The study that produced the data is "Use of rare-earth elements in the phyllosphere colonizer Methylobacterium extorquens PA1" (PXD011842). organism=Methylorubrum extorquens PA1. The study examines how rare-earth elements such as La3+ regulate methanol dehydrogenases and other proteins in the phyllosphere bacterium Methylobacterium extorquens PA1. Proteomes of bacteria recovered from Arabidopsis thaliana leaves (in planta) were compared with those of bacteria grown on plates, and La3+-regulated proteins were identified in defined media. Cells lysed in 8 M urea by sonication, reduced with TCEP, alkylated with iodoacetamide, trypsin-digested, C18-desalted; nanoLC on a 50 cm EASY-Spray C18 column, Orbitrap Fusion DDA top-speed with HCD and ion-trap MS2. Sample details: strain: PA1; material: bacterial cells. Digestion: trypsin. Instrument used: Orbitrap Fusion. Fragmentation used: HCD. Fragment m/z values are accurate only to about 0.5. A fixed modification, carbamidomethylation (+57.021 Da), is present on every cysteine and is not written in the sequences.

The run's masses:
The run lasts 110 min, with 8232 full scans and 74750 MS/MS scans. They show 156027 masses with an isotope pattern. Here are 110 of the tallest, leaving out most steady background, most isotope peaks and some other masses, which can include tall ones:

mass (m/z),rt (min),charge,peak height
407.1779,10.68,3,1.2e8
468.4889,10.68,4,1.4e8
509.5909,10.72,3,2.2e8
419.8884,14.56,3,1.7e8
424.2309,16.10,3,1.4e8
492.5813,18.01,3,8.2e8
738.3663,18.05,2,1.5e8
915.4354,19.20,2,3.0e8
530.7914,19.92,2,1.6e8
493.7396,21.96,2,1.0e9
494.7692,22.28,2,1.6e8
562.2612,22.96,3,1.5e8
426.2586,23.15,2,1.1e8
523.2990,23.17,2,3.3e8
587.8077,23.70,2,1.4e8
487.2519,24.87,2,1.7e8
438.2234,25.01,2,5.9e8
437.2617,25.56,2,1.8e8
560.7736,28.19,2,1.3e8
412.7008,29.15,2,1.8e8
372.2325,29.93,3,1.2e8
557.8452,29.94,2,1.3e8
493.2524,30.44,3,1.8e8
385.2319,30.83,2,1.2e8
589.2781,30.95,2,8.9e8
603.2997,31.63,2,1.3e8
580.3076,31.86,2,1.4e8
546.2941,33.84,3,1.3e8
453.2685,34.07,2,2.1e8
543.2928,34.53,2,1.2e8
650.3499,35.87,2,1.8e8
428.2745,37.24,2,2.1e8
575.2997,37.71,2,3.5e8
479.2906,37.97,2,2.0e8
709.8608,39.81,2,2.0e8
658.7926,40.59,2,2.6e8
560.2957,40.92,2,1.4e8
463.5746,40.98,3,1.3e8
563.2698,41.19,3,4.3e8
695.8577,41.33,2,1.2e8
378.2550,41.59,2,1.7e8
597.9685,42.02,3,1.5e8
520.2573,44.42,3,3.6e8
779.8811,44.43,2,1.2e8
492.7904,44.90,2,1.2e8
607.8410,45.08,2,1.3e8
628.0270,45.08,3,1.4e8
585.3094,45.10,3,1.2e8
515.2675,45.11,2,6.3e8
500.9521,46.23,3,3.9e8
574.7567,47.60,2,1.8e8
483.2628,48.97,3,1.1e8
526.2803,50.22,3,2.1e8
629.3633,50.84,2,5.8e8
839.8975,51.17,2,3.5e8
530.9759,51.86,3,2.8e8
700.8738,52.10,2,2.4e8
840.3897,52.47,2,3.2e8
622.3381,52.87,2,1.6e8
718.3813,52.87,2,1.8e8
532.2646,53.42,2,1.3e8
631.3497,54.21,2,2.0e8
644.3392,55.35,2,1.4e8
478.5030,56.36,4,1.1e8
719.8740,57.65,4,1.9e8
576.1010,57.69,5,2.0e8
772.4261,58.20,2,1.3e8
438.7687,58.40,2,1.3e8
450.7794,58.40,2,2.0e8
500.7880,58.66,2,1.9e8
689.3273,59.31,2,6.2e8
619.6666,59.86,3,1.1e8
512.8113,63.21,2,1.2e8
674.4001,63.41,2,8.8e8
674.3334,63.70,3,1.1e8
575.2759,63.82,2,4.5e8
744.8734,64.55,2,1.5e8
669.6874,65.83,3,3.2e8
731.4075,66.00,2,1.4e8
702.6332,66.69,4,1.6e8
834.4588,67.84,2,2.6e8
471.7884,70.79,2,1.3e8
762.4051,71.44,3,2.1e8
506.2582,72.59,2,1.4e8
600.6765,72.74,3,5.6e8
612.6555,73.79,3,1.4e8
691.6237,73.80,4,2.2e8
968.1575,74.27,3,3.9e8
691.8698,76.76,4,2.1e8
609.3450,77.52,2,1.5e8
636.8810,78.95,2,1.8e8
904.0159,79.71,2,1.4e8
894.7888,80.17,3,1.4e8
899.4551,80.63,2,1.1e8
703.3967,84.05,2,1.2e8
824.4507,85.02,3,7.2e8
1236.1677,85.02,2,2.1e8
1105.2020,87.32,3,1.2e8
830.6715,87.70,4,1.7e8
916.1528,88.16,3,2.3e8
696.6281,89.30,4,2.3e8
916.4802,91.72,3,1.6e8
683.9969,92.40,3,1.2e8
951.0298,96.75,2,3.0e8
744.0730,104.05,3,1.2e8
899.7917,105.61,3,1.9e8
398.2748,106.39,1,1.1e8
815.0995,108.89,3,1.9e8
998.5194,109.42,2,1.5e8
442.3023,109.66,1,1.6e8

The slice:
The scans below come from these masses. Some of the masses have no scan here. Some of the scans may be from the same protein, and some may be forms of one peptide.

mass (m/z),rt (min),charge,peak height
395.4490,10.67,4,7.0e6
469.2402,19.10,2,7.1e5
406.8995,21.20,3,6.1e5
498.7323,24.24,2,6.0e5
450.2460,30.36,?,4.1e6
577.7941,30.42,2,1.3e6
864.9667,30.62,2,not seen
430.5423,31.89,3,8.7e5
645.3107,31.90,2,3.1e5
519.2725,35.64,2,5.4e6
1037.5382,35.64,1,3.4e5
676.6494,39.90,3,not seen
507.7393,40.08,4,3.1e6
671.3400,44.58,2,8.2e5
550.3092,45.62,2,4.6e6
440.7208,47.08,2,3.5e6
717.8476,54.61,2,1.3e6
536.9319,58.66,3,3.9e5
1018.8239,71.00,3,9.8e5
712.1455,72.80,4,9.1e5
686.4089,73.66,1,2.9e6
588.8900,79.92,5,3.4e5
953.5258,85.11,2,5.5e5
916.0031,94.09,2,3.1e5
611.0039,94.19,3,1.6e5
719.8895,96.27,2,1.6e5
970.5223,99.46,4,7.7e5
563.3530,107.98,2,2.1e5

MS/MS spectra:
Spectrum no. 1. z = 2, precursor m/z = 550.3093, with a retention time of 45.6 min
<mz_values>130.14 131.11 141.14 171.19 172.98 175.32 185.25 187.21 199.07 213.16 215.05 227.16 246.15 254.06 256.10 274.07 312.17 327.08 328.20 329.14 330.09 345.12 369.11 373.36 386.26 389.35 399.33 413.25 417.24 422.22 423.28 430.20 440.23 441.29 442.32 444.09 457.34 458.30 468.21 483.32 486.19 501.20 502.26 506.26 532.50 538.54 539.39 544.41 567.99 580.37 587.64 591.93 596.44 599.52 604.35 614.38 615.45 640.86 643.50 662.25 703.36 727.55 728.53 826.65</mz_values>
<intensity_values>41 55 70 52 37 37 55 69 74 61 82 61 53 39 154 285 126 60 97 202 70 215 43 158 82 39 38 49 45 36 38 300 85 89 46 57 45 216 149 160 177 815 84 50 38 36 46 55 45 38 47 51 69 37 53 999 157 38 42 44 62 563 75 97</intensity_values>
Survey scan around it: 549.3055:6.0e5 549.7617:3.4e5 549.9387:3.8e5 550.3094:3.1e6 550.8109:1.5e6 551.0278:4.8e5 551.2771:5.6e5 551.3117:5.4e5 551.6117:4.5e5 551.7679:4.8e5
Peptide candidates:
  GTDVLIATPGR, 99%
From: DEAD-box ATP-dependent RNA helicase RhpA (KEC54_22425, A0AAX3WCS8, Methylorubrum extorquens)
Matched peaks: 131.11 (a2) | 215.05 (y2-NH3) | 246.15 (a3) | 256.10 (b3-H2O) | 274.07 (b3) | 312.17 (y3-NH3) | 329.14 (y3) | 345.12 (a4) | 430.20 (y4) | 468.21 (b5-H2O) | 483.32 (y5-H2O) | 486.19 (b5) | 501.20 (y5) | 502.26 (y5 iso1) | 614.38 (y6) | 615.45 (y6 iso1) | 727.55 (y7) | 728.53 (y7 iso1) | 826.65 (y8)

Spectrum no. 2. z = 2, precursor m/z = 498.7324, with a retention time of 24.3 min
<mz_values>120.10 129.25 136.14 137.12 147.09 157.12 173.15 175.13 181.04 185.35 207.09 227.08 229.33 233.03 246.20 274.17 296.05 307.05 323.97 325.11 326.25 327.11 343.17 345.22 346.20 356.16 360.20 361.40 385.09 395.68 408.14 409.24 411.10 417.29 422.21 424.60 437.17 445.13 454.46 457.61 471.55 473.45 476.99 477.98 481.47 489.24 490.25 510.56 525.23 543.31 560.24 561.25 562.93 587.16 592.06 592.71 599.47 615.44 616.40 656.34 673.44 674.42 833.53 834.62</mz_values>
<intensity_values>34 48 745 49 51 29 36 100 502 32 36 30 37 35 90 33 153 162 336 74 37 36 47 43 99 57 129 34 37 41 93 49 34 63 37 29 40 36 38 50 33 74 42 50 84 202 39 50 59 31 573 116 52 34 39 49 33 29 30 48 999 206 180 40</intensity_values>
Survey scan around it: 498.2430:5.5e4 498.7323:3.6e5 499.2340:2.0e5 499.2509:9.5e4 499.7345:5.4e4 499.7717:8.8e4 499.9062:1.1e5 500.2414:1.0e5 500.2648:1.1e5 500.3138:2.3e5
Peptide candidates:
  YCLAENAR, 99%
From: AMP-binding protein (KEC54_01480, A0AAX3WIE2, Methylorubrum extorquens)
Matched peaks: 157.12 (y1-H2O) | 175.13 (y1) | 246.20 (y2) | 296.05 (a2) | 307.05 (b2-NH3) | 323.97 (b2) | 343.17 (y3-NH3) | 360.20 (y3) | 361.40 (y3 iso1) | 408.14 (y7-H2O²⁺) | 437.17 (b3) | 489.24 (y4) | 543.31 (y5-NH3) | 560.24 (y5) | 561.25 (y5 iso1) | 656.34 (y6-NH3) | 673.44 (y6) | 674.42 (y6 iso1) | 833.53 (y7) | 834.62 (y7 iso1)

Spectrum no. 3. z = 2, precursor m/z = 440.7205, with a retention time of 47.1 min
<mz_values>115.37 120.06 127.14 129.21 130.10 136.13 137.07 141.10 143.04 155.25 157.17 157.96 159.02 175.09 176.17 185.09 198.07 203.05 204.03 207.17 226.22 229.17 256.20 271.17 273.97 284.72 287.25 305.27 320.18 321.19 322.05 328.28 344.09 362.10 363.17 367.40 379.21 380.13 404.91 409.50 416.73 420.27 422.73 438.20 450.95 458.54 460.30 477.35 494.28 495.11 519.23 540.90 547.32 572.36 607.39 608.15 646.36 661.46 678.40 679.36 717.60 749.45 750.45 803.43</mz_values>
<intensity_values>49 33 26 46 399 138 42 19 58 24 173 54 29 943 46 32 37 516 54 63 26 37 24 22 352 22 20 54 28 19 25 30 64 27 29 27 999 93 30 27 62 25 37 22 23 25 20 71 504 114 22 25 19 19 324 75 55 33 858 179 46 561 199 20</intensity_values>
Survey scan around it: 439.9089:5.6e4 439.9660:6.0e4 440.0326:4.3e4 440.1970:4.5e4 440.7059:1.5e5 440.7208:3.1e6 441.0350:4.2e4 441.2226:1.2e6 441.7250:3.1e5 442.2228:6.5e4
Peptide candidates:
  MAALDGFR, 99%
From: DEAD-box ATP-dependent RNA helicase RhpA (KEC54_22425, A0AAX3WCS8, Methylorubrum extorquens)
Matched peaks: 120.06 (F immonium) | 157.17 (y1-H2O) | 175.09 (y1 or a2) | 185.09 (b2-H2O) | 203.05 (b2) | 256.20 (b3-H2O) | 273.97 (b3) | 305.27 (y2-NH3) | 379.21 (y3) | 380.13 (y3 iso1) | 494.28 (y4) | 495.11 (y4 iso1) | 607.39 (y5) | 678.40 (y6) | 679.36 (y6 iso1) | 749.45 (y7) | 750.45 (y7 iso1)

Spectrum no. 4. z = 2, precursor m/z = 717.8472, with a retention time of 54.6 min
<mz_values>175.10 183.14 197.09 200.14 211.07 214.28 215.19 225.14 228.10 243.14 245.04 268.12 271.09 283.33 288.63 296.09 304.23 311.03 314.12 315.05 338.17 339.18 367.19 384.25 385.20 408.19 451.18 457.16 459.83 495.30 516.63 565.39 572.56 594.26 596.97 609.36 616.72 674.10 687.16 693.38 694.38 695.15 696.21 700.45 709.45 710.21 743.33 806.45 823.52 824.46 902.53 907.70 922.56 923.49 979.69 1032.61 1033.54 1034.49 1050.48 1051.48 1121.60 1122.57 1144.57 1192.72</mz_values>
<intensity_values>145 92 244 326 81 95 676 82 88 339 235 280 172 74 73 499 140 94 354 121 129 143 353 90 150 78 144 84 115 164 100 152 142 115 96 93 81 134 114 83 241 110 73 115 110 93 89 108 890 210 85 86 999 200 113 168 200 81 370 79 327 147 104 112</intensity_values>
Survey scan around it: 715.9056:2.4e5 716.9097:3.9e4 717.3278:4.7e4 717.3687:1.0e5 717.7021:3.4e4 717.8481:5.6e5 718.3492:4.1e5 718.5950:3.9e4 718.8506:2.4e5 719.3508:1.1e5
Peptide candidates:
  ELAAQVEENFER, 99%
From: DEAD-box ATP-dependent RNA helicase RhpA (KEC54_22425, A0AAX3WCS8, Methylorubrum extorquens)
Matched peaks: 175.10 (y1) | 215.19 (a2) | 225.14 (b2-H2O) | 243.14 (b2) | 296.09 (b3-H2O) | 304.23 (y2) | 314.12 (b3) | 367.19 (b4-H2O) | 385.20 (b4) | 451.18 (y3) | 495.30 (b5-H2O) | 565.39 (y4) | 594.26 (b6-H2O) | 596.97 (y10²⁺) | 694.38 (y5) | 823.52 (y6) | 824.46 (y6 iso1) | 922.56 (y7) | 923.49 (y7 iso1) | 1033.54 (y8-NH3) | 1034.49 (y8-NH3 iso1) | 1050.48 (y8) | 1051.48 (y8 iso1) | 1121.60 (y9) | 1122.57 (y9 iso1) | 1192.72 (y10)

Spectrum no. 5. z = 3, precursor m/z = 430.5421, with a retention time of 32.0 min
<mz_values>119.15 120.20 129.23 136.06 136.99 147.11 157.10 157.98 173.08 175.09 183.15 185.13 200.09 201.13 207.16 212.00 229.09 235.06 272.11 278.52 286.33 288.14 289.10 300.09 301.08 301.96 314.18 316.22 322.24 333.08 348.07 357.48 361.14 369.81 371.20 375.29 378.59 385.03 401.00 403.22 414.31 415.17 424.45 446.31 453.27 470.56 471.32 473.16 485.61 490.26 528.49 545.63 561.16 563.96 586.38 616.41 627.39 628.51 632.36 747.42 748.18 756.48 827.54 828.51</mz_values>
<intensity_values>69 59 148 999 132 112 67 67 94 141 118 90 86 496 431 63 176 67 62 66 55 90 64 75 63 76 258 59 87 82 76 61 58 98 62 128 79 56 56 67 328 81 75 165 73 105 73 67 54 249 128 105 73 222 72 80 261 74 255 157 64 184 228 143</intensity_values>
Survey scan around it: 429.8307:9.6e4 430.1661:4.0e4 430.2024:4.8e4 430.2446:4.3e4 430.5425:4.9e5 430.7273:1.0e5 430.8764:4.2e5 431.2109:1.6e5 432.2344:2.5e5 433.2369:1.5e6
Peptide candidates:
  YADLAEHDLSR, 99%
From: AMP-binding protein (KEC54_01480, A0AAX3WIE2, Methylorubrum extorquens)
Matched peaks: 136.06 (Y immonium) | 175.09 (y1) | 207.16 (a2) | 235.06 (b2) | 314.18 (y5²⁺) | 322.24 (a3) | 375.29 (y3) | 414.31 (y7²⁺) | 490.26 (y4) | 528.49 (y9²⁺) | 563.96 (y10²⁺) | 627.39 (y5) | 628.51 (y5 iso1) | 756.48 (y6) | 827.54 (y7) | 828.51 (y7 iso1)

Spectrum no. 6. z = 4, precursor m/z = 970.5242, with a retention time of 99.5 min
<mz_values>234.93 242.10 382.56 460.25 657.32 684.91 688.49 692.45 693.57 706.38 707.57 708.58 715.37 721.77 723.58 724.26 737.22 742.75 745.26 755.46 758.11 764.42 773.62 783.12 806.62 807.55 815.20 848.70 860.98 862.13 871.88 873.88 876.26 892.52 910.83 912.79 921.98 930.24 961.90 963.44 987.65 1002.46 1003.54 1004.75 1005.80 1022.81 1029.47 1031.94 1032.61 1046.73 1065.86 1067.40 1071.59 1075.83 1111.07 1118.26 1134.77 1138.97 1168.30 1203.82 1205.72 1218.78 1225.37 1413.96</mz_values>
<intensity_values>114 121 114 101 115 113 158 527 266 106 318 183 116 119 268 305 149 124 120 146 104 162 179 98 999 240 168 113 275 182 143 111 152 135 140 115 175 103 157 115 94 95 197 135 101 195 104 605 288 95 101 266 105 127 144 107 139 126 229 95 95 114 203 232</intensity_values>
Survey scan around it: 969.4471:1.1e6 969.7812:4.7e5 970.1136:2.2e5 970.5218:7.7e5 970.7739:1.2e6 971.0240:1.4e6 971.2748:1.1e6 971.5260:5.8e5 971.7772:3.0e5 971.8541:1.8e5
Peptide candidates:
  SFADLGLSDKVLQAVTTAGYTEPTPIQAQAIPHVLAR, 90%
From: DEAD-box ATP-dependent RNA helicase RhpA (KEC54_22425, A0AAX3WCS8, Methylorubrum extorquens)
Matched peaks: 234.93 (b2) | 692.45 (y6) | 693.57 (y6 iso1) | 707.57 (y13²⁺) | 723.58 (b14²⁺) | 758.11 (y14²⁺) | 806.62 (y15²⁺) | 987.65 (y9-NH3) | 1003.54 (y18²⁺) | 1031.94 (y19²⁺) | 1067.40 (y20²⁺) | 1075.83 (y10) | 1134.77 (b22²⁺) | 1168.30 (y22²⁺) | 1203.82 (y11) | 1413.96 (y13)

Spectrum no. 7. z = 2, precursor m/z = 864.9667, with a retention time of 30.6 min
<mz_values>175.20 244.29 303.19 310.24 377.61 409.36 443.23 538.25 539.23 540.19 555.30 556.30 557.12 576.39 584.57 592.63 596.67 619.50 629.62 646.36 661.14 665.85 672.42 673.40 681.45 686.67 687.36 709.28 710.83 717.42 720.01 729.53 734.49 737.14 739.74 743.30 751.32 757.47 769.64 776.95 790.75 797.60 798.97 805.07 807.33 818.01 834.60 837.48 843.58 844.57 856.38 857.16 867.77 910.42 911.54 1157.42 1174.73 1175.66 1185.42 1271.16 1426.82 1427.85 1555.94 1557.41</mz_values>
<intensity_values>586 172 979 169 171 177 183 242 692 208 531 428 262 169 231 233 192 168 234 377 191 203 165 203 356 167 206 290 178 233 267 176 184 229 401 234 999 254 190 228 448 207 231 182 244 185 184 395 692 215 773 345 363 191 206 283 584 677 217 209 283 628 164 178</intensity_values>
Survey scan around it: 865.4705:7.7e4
Peptide candidates:
  VEVARPASTATTIEQR, 99%
From: DEAD-box ATP-dependent RNA helicase RhpA (KEC54_22425, A0AAX3WCS8, Methylorubrum extorquens)
Matched peaks: 175.20 (y1) | 303.19 (y2) | 310.24 (b3-H2O) | 538.25 (b5-NH3) | 539.23 (y10²⁺) | 555.30 (b5) | 646.36 (y5) | 665.85 (y12²⁺) | 751.32 (y14²⁺) | 856.38 (p-H2O²⁺) | 911.54 (b9) | 1174.73 (y11) | 1426.82 (b14)

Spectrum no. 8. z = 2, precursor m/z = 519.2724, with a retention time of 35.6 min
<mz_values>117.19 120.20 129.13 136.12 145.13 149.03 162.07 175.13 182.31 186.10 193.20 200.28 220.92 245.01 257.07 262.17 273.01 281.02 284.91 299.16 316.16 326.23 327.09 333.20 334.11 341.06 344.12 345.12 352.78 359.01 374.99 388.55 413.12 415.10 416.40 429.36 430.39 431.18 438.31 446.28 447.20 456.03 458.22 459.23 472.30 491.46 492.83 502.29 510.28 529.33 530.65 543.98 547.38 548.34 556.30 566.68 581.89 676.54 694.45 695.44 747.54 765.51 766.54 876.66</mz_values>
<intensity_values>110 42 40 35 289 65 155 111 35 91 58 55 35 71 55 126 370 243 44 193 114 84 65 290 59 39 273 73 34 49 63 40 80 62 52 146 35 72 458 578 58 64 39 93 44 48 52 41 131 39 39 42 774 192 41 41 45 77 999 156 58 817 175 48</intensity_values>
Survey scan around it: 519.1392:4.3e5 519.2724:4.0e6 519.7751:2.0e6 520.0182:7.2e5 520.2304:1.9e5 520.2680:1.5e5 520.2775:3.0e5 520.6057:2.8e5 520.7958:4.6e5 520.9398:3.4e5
Peptide candidates:
  SGQAFTLASR, 99%
From: DEAD-box ATP-dependent RNA helicase RhpA (KEC54_22425, A0AAX3WCS8, Methylorubrum extorquens)
Matched peaks: 117.19 (a2) | 120.20 (F immonium) | 145.13 (b2) | 175.13 (y1) | 262.17 (y2) | 273.01 (b3) | 316.16 (a4 or y3-NH3) | 326.23 (b4-H2O) | 333.20 (y3) | 344.12 (b4) | 429.36 (y4-NH3) | 430.39 (y4-NH3 iso1) | 438.31 (y8-H2O²⁺) | 446.28 (y4) | 447.20 (y4 iso1) | 510.28 (p-H2O²⁺) | 529.33 (y5-H2O) | 547.38 (y5) | 548.34 (y5 iso1) | 694.45 (y6) | 695.44 (y6 iso1) | 765.51 (y7) | 766.54 (y7 iso1)

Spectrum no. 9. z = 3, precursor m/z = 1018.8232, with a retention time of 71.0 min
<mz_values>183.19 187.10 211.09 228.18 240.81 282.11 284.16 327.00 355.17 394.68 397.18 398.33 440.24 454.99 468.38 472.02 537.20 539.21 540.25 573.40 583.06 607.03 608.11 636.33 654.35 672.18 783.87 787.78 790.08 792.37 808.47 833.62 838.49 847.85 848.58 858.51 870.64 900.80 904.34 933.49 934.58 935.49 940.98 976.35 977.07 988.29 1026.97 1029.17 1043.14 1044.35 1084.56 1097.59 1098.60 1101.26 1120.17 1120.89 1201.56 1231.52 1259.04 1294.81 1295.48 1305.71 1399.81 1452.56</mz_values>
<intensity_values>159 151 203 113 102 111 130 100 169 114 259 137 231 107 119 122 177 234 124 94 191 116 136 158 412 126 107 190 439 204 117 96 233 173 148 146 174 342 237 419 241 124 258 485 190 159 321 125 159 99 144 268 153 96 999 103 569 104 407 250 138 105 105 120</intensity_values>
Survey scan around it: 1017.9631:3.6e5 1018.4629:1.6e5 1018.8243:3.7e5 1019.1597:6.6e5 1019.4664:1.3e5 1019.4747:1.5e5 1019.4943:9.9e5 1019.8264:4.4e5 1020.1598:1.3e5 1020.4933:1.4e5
Peptide candidates:
  AGEPLADYADTAADDPATLVYTSGTTSRPK, 90%
From: AMP-binding protein (KEC54_01480, A0AAX3WIE2, Methylorubrum extorquens)
Matched peaks: 355.17 (b4) | 440.24 (a5) | 468.38 (b5) | 539.21 (b6) | 636.33 (b7-H2O) | 654.35 (b7) | 787.78 (b16²⁺) | 790.08 (y15²⁺) | 833.62 (y8) | 847.85 (y16²⁺) | 900.80 (y26³⁺) | 933.49 (y27³⁺) | 976.35 (y19²⁺ or y28³⁺) | 1026.97 (y20²⁺) | 1097.59 (y10) | 1098.60 (y10 iso1) | 1201.56 (y23²⁺) | 1259.04 (y24²⁺)

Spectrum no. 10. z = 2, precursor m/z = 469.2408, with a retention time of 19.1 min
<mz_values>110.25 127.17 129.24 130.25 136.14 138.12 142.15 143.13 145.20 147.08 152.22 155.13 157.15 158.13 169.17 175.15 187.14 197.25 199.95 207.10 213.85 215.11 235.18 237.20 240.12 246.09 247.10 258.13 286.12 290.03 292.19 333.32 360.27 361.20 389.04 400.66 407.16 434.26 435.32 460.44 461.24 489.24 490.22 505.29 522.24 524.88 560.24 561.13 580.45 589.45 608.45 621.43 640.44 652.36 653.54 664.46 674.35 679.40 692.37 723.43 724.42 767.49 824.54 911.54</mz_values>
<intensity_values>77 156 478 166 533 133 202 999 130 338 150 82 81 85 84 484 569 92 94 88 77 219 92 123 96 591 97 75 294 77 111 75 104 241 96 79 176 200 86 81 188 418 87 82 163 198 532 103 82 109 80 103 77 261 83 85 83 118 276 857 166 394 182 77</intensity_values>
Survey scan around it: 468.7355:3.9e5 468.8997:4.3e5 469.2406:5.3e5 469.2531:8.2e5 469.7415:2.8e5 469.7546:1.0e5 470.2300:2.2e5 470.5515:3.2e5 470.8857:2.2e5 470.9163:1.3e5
Peptide candidates:
  LTYAQADR, 99%
From: a variant or close relative of AMP-binding protein (KEC54_01480, A0AAX3WIE2, Methylorubrum extorquens)
Matched peaks: 136.14 (Y immonium) | 157.15 (y1-H2O) | 158.13 (y1-NH3) | 175.15 (y1) | 187.14 (a2) | 215.11 (b2) | 290.03 (y2) | 360.27 (b3-H2O) | 361.20 (y3) | 460.44 (p-H2O²⁺) | 489.24 (y4) | 490.22 (y4 iso1) | 560.24 (y5) | 561.13 (y5 iso1) | 723.43 (y6) | 724.42 (y6 iso1) | 824.54 (y7)

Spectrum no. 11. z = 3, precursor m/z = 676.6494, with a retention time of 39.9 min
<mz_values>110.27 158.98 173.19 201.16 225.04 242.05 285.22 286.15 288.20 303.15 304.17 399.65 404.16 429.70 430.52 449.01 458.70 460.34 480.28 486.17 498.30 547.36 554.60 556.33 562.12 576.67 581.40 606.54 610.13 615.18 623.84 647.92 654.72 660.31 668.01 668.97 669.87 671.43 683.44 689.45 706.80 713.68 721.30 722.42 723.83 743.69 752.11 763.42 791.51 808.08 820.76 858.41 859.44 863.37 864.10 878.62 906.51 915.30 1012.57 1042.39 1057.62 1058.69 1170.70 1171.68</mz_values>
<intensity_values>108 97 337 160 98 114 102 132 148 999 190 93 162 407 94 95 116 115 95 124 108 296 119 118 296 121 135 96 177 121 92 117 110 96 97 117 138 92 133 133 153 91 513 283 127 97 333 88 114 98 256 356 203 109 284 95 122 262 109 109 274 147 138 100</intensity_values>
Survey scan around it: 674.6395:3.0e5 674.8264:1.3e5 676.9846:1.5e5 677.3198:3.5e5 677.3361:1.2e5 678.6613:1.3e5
Peptide candidates:
  SLTSHGFNAAALHGDMDQR, 99%
From: DEAD-box ATP-dependent RNA helicase RhpA (KEC54_22425, A0AAX3WCS8, Methylorubrum extorquens)
Matched peaks: 110.27 (H immonium) | 173.19 (a2) | 201.16 (b2) | 286.15 (y2-NH3) | 303.15 (y2) | 429.70 (y7²⁺) | 458.70 (b9²⁺) | 647.92 (y18³⁺) | 654.72 (b13²⁺) | 721.30 (y6) | 722.42 (y6 iso1) | 723.83 (y13²⁺) | 752.11 (y14²⁺) | 820.76 (y15²⁺) | 858.41 (y7) | 859.44 (y7 iso1) | 863.37 (b17²⁺) | 864.10 (y16²⁺) | 915.30 (b9) | 1042.39 (y9) | 1057.62 (b11) | 1058.69 (b11 iso1) | 1170.70 (b12) | 1171.68 (b12 iso1)

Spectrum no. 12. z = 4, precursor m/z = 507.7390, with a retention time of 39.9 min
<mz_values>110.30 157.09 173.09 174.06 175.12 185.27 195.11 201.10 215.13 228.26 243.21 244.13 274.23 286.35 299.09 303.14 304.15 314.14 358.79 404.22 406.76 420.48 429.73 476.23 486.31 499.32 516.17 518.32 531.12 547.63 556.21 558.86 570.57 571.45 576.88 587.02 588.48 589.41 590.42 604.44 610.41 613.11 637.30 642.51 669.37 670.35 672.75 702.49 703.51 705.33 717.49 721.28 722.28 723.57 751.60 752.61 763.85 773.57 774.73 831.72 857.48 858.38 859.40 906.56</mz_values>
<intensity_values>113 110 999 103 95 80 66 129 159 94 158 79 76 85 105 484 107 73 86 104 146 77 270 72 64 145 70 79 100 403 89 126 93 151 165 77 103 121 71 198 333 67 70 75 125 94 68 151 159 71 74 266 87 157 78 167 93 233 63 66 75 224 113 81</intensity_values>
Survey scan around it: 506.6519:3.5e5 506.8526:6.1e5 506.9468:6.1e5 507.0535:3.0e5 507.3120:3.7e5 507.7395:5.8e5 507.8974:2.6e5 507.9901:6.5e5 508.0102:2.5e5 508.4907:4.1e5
The same neutral mass as scan 11, at another charge and at about the same time. Shared peaks include scan 11's b2, y2, y6, y7, y7²⁺ and y13²⁺.
Peptide candidates:
  SLTSHGFNAAALHGDMDQR, 99%
From: DEAD-box ATP-dependent RNA helicase RhpA (KEC54_22425, A0AAX3WCS8, Methylorubrum extorquens)
Matched peaks: 110.30 (H immonium) | 157.09 (y1-H2O) | 173.09 (a2) | 201.10 (b2) | 274.23 (a3) | 303.14 (y2) | 429.73 (y7²⁺) | 486.31 (y8²⁺) | 547.63 (y15³⁺) | 610.41 (y17³⁺) | 721.28 (y6) | 722.28 (y6 iso1) | 723.57 (y13²⁺) | 858.38 (y7) | 859.40 (y7 iso1)

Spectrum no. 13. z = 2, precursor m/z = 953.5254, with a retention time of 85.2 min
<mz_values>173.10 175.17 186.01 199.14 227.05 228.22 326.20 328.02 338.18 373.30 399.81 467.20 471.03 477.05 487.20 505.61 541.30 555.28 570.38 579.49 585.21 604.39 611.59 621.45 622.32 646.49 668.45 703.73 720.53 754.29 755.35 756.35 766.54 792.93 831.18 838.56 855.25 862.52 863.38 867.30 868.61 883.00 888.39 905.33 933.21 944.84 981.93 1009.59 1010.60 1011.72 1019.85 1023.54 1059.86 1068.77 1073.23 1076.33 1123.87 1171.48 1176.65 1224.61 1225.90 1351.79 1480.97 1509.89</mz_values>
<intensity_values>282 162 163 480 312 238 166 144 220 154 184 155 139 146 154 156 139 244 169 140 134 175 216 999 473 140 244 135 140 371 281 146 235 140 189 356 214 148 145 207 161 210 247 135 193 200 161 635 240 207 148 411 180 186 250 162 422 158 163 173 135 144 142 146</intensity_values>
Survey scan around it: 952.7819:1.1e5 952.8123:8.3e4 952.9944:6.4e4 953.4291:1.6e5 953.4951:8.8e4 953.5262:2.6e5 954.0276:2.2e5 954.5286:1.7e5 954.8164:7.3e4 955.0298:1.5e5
Peptide candidates:
  LIAEQGATIFAAVPSVYR, 90%
From: AMP-binding protein (KEC54_01480, A0AAX3WIE2, Methylorubrum extorquens)
Matched peaks: 175.17 (y1) | 199.14 (a2) | 227.05 (b2) | 338.18 (y2) | 505.61 (y9²⁺) | 555.28 (b5) | 604.39 (y5-NH3) | 621.45 (y5) | 622.32 (y5 iso1) | 720.53 (y6) | 766.54 (b8-H2O) | 862.52 (y8) | 944.84 (p-H2O²⁺) | 1009.59 (y9) | 1010.60 (y9 iso1) | 1351.79 (y13)

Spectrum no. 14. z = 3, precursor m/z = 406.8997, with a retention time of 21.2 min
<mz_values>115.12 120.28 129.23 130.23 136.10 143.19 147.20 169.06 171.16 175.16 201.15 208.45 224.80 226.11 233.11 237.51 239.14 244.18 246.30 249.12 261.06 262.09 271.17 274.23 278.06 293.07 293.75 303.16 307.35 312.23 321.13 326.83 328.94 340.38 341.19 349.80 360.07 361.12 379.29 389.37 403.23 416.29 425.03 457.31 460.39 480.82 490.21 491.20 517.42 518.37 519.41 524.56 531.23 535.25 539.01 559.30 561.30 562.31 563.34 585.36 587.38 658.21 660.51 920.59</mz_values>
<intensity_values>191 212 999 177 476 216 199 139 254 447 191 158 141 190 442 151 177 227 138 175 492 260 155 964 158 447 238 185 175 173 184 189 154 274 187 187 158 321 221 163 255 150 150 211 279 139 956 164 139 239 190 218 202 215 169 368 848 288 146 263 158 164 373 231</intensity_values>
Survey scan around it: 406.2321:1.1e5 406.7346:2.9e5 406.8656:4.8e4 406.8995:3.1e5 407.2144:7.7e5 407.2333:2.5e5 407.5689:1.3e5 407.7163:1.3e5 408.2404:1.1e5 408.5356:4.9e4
Peptide candidates:
  VAKPYVASEVR, 99%
From: PBP1A family penicillin-binding protein (KEC54_04640, A0AAX3WJL1, Methylorubrum extorquens)
Matched peaks: 136.10 (Y immonium) | 143.19 (a2) | 171.16 (b2) | 175.16 (y1) | 271.17 (b5-H2O²⁺ or a3) | 274.23 (y2) | 379.29 (b4-NH3) | 403.23 (y3) | 490.21 (y4) | 491.20 (y4 iso1) | 559.30 (b5) | 561.30 (y5) | 562.31 (y5 iso1) | 660.51 (y6) | 920.59 (y8)

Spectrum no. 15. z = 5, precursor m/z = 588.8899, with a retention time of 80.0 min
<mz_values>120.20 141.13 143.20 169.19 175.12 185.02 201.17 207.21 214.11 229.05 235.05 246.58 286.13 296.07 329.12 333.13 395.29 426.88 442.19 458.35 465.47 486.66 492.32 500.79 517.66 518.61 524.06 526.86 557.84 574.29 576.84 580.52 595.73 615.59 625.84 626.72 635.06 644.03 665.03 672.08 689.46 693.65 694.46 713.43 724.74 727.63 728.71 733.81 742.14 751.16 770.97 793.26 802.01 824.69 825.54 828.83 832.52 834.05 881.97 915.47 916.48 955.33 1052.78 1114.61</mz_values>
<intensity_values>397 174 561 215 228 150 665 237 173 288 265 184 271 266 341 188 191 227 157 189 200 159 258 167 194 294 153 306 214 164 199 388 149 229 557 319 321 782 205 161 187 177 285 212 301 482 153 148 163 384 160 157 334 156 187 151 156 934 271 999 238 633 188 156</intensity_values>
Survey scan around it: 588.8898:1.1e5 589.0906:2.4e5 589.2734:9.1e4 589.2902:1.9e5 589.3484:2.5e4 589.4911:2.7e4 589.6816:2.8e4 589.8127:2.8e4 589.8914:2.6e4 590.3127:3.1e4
Peptide candidates:
  [Carbamyl]-GLDIPAVSHVFNFDVPHHPEDYVHR, 75%
  other, 25%
From: DEAD-box ATP-dependent RNA helicase RhpA (KEC54_22425, A0AAX3WCS8, Methylorubrum extorquens), if the peptide is right
Matched peaks: 120.20 (F immonium) | 175.12 (y1) | 214.11 (b2) | 329.12 (b3) | 442.19 (b4) | 458.35 (y7²⁺ or b9-H2O²⁺) | 526.86 (y8²⁺) | 574.29 (y4) | 644.03 (y10²⁺) | 689.46 (y5) | 751.16 (y12²⁺) | 824.69 (y13²⁺) | 834.05 (y21³⁺) | 915.47 (y7) | 916.48 (y7 iso1) | 955.33 (y15²⁺)

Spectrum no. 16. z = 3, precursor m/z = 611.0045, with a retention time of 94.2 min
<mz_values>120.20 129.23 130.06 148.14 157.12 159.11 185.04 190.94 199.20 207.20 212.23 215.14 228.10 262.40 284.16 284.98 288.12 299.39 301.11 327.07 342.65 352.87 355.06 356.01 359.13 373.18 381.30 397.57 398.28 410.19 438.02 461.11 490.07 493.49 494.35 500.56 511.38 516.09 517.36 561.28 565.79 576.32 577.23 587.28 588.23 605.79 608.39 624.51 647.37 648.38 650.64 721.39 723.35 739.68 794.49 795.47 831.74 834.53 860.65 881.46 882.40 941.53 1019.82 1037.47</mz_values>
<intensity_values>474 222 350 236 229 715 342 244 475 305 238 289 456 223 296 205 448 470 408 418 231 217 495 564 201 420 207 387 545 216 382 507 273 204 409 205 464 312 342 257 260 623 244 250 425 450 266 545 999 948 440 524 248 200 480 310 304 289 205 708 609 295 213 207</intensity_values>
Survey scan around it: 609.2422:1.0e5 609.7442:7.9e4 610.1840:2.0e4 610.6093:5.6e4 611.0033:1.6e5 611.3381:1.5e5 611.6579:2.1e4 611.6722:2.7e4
Peptide candidates:
  LNVALIIGGVSFADQDAK, 99%
From: DEAD-box ATP-dependent RNA helicase RhpA (KEC54_22425, A0AAX3WCS8, Methylorubrum extorquens)
Matched peaks: 120.20 (F immonium) | 129.23 (y1-H2O) | 228.10 (b2) | 299.39 (a3) | 327.07 (b3) | 381.30 (b4-NH3) | 398.28 (b4) | 461.11 (y4) | 493.49 (b5-H2O) | 511.38 (b5) | 576.32 (y5) | 577.23 (y5 iso1) | 624.51 (b6) | 647.37 (y6) | 794.49 (y7 or b8) | 881.46 (y8) | 1037.47 (y10)

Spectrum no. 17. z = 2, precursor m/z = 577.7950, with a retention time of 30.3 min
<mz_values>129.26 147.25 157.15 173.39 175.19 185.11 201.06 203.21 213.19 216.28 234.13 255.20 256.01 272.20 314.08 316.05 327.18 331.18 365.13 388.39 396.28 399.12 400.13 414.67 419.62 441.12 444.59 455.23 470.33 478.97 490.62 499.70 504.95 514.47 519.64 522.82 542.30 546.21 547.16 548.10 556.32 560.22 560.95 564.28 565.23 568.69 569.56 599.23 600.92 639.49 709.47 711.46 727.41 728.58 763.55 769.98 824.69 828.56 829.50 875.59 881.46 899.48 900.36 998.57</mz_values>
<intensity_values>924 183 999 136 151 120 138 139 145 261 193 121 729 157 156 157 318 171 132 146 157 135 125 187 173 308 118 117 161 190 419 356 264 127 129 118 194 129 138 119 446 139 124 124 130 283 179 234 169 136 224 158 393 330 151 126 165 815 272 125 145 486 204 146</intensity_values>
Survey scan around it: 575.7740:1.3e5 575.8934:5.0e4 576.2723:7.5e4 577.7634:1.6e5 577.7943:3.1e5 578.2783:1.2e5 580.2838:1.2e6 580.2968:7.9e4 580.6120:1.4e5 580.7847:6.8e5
Peptide candidates:
  [Carbamyl]-LVATGAEGHEK, 90%
From: DEAD-box ATP-dependent RNA helicase RhpA (KEC54_22425, A0AAX3WCS8, Methylorubrum extorquens)
Matched peaks: 129.26 (a1 or y1-H2O) | 147.25 (y1) | 157.15 (b1) | 256.01 (b2) | 327.18 (b3) | 396.28 (y3-NH3) | 470.33 (y4) | 499.70 (y10²⁺) | 556.32 (b6) | 568.69 (p-H2O²⁺) | 599.23 (y5) | 727.41 (y7) | 828.56 (y8) | 829.50 (y8 iso1) | 881.46 (y9-H2O) | 899.48 (y9) | 900.36 (y9 iso1) | 998.57 (y10)

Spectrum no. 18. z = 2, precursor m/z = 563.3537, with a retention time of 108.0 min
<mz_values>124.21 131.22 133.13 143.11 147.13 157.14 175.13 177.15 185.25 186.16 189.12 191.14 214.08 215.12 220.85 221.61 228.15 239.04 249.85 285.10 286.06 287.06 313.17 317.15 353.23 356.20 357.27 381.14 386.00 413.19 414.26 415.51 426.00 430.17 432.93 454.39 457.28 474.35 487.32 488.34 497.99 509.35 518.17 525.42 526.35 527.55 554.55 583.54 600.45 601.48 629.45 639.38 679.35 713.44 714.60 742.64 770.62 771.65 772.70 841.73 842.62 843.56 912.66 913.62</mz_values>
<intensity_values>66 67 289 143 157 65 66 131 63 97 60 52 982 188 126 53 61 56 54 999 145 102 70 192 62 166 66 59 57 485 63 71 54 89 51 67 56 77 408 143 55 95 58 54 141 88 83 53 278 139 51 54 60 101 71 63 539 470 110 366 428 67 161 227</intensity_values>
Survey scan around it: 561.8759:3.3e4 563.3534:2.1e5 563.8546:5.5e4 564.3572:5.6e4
Peptide candidates:
  [Carbamyl]-GIAAGLLGLGLK, 85%
  other, 15%
From: AMP-binding protein (KEC54_01480, A0AAX3WIE2, Methylorubrum extorquens)
Matched peaks: 147.13 (y1) | 186.16 (a2) | 214.08 (b2) | 285.10 (b3) | 317.15 (y3) | 356.20 (b4) | 413.19 (b5) | 414.26 (b5 iso1) | 430.17 (y4) | 487.32 (y5) | 488.34 (y5 iso1) | 526.35 (b6) | 554.55 (p-H2O²⁺) | 600.45 (y6) | 601.48 (y6 iso1) | 639.38 (b7) | 713.44 (y7) | 770.62 (y8) | 841.73 (y9) | 912.66 (y10)

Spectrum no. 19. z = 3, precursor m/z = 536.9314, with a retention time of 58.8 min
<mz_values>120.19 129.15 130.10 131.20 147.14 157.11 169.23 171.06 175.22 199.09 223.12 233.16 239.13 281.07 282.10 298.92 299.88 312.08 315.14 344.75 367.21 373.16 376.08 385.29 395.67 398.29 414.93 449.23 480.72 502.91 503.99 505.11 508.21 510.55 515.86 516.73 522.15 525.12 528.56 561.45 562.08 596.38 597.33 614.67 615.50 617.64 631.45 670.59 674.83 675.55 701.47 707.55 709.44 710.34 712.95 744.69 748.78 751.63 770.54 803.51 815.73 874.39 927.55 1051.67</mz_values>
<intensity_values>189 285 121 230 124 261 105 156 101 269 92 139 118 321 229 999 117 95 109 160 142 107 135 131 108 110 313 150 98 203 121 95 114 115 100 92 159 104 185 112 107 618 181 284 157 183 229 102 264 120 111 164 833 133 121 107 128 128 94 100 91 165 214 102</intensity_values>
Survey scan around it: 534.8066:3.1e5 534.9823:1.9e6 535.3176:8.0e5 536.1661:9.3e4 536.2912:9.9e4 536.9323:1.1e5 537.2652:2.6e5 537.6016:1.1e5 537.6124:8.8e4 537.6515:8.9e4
Peptide candidates:
  SASELQNGIIFCNR, 90%
From: DEAD-box ATP-dependent RNA helicase RhpA (KEC54_22425, A0AAX3WCS8, Methylorubrum extorquens)
Matched peaks: 120.19 (F immonium) | 157.11 (y1-H2O) | 175.22 (y1) | 298.92 (y4²⁺) | 449.23 (y3) | 561.45 (y9²⁺) | 596.38 (y4) | 597.33 (y4 iso1) | 709.44 (y5) | 710.34 (y5 iso1)

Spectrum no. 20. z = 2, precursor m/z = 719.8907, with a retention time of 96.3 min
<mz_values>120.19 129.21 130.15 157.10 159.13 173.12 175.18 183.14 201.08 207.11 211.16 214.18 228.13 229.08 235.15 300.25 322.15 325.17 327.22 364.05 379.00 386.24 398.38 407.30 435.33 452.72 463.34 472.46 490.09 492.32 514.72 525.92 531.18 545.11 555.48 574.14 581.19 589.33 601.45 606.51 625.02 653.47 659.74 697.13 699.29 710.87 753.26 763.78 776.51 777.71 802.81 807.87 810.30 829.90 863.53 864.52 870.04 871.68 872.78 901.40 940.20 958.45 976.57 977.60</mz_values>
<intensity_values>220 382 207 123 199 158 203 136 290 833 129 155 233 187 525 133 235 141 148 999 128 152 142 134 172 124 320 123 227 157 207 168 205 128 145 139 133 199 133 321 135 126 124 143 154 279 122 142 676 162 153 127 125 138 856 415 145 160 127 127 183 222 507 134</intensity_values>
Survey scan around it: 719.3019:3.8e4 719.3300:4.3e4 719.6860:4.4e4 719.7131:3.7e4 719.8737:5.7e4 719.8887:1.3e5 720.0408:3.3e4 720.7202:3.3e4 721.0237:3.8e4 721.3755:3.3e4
Peptide candidates:
  SFEVLSGLNGLFR, 99%
From: PBP1A family penicillin-binding protein (KEC54_04640, A0AAX3WJL1, Methylorubrum extorquens)
Matched peaks: 120.19 (F immonium) | 175.18 (y1) | 207.11 (a2) | 235.15 (b2) | 322.15 (y2) | 364.05 (b3) | 435.33 (y3) | 463.34 (b4) | 492.32 (y4) | 589.33 (y5-NH3) | 606.51 (y5) | 710.87 (p-H2O²⁺) | 776.51 (y7) | 777.71 (y7 iso1) | 863.53 (y8) | 864.52 (y8 iso1) | 976.57 (y9) | 977.60 (y9 iso1)

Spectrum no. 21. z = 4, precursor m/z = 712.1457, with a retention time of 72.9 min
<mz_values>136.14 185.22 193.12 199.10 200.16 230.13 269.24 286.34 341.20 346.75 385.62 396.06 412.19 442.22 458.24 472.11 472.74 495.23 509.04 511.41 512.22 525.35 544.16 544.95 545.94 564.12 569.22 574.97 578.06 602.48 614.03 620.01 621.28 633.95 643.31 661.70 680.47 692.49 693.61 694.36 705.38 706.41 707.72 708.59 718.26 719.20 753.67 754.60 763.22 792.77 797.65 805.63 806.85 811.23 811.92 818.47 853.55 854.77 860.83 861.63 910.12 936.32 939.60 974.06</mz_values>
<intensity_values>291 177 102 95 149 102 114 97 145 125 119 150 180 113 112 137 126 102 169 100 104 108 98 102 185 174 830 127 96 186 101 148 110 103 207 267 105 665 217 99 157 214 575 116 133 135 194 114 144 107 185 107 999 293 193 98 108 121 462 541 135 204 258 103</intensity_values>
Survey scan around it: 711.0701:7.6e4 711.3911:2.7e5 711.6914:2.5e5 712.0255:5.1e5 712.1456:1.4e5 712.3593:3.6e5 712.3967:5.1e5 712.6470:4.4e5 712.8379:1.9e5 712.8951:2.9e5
Peptide candidates:
  VLQAVTTAGYTEPTPIQAQAIPHVLAR, 90%
From: DEAD-box ATP-dependent RNA helicase RhpA (KEC54_22425, A0AAX3WCS8, Methylorubrum extorquens)
Matched peaks: 136.14 (Y immonium) | 185.22 (a2) | 341.20 (b3) | 412.19 (b4) | 458.24 (y4) | 511.41 (b5) | 602.48 (y11²⁺) | 692.49 (y6) | 693.61 (y6 iso1) | 805.63 (y7) | 806.85 (y15²⁺)

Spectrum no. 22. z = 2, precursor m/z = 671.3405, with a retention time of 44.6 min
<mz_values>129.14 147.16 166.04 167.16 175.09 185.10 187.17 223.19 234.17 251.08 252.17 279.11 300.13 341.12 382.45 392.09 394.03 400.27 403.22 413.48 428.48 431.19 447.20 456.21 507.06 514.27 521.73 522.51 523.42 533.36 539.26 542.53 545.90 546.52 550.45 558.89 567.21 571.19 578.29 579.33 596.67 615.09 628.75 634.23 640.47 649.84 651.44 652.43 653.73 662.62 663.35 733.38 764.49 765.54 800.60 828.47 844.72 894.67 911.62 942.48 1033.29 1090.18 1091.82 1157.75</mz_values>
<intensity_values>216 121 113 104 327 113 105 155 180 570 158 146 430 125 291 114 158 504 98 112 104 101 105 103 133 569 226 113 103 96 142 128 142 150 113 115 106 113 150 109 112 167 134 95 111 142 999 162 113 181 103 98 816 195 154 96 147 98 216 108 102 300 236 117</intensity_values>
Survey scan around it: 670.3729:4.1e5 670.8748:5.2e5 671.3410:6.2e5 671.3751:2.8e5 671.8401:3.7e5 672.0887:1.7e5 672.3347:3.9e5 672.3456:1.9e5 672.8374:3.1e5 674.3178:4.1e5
Peptide candidates:
  LADMFLHNPQR, 99%
From: DEAD-box ATP-dependent RNA helicase RhpA (KEC54_22425, A0AAX3WCS8, Methylorubrum extorquens)
Matched peaks: 175.09 (y1) | 185.10 (b2) | 300.13 (b3) | 400.27 (y3) | 403.22 (a4) | 431.19 (b4) | 514.27 (y4) | 578.29 (b5) | 615.09 (y10²⁺) | 651.44 (y5) | 652.43 (y5 iso1) | 662.62 (p-H2O²⁺) | 764.49 (y6) | 765.54 (y6 iso1) | 828.47 (b7) | 911.62 (y7) | 942.48 (b8) | 1157.75 (y9)

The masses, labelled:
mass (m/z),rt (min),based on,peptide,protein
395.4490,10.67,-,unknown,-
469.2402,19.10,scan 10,LTYAQADR,a variant or close relative of AMP-binding protein (A0AAX3WIE2)
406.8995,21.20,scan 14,VAKPYVASEVR,PBP1A family penicillin-binding protein (A0AAX3WJL1)
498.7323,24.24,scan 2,YCLAENAR,AMP-binding protein (A0AAX3WIE2)
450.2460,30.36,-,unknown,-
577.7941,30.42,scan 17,[Carbamyl]-LVATGAEGHEK,DEAD-box ATP-dependent RNA helicase RhpA (A0AAX3WCS8)
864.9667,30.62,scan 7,VEVARPASTATTIEQR,DEAD-box ATP-dependent RNA helicase RhpA (A0AAX3WCS8)
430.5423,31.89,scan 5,YADLAEHDLSR,AMP-binding protein (A0AAX3WIE2)
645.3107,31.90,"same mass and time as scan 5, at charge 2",YADLAEHDLSR,AMP-binding protein (A0AAX3WIE2)
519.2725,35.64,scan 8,SGQAFTLASR,DEAD-box ATP-dependent RNA helicase RhpA (A0AAX3WCS8)
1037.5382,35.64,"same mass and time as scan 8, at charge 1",SGQAFTLASR,DEAD-box ATP-dependent RNA helicase RhpA (A0AAX3WCS8)
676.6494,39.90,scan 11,SLTSHGFNAAALHGDMDQR,DEAD-box ATP-dependent RNA helicase RhpA (A0AAX3WCS8)
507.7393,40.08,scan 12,SLTSHGFNAAALHGDMDQR,DEAD-box ATP-dependent RNA helicase RhpA (A0AAX3WCS8)
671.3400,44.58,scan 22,LADMFLHNPQR,DEAD-box ATP-dependent RNA helicase RhpA (A0AAX3WCS8)
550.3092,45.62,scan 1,GTDVLIATPGR,DEAD-box ATP-dependent RNA helicase RhpA (A0AAX3WCS8)
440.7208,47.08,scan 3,MAALDGFR,DEAD-box ATP-dependent RNA helicase RhpA (A0AAX3WCS8)
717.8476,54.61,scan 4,ELAAQVEENFER,DEAD-box ATP-dependent RNA helicase RhpA (A0AAX3WCS8)
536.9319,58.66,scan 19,SASELQNGIIFCNR,DEAD-box ATP-dependent RNA helicase RhpA (A0AAX3WCS8)
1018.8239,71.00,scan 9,AGEPLADYADTAADDPATLVYTSGTTSRPK,AMP-binding protein (A0AAX3WIE2)
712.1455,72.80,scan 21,VLQAVTTAGYTEPTPIQAQAIPHVLAR,DEAD-box ATP-dependent RNA helicase RhpA (A0AAX3WCS8)
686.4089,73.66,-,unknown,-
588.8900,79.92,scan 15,[Carbamyl]-GLDIPAVSHVFNFDVPHHPEDYVHR (uncertain),"DEAD-box ATP-dependent RNA helicase RhpA (A0AAX3WCS8), if the peptide is right"
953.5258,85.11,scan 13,LIAEQGATIFAAVPSVYR,AMP-binding protein (A0AAX3WIE2)
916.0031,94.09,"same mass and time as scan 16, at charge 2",LNVALIIGGVSFADQDAK,DEAD-box ATP-dependent RNA helicase RhpA (A0AAX3WCS8)
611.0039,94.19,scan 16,LNVALIIGGVSFADQDAK,DEAD-box ATP-dependent RNA helicase RhpA (A0AAX3WCS8)
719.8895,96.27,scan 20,SFEVLSGLNGLFR,PBP1A family penicillin-binding protein (A0AAX3WJL1)
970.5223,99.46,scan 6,SFADLGLSDKVLQAVTTAGYTEPTPIQAQAIPHVLAR,DEAD-box ATP-dependent RNA helicase RhpA (A0AAX3WCS8)
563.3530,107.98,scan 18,[Carbamyl]-GIAAGLLGLGLK,AMP-binding protein (A0AAX3WIE2)

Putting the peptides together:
- Scans 1, 3, 4, 6, 7, 8, 11, 12, 16, 17, 19, 21 and 22: 12 peptides of DEAD-box ATP-dependent RNA helicase RhpA (KEC54_22425, A0AAX3WCS8, Methylorubrum extorquens). These scans cover residues 2-38, 83-94, 101-118, 122-132, 194-231, 241-254, 264-282, 285-292 and 342-351 of its 519 residues. Scan 15 may belong here too.
- Scans 2, 5, 9, 10, 13 and 18: 6 peptides of AMP-binding protein (KEC54_01480, A0AAX3WIE2, Methylorubrum extorquens) or of its close relatives.
- Scans 14 and 20: 2 peptides of PBP1A family penicillin-binding protein (KEC54_04640, A0AAX3WJL1, Methylorubrum extorquens). These scans cover residues 537-547 and 696-708 of its 765 residues.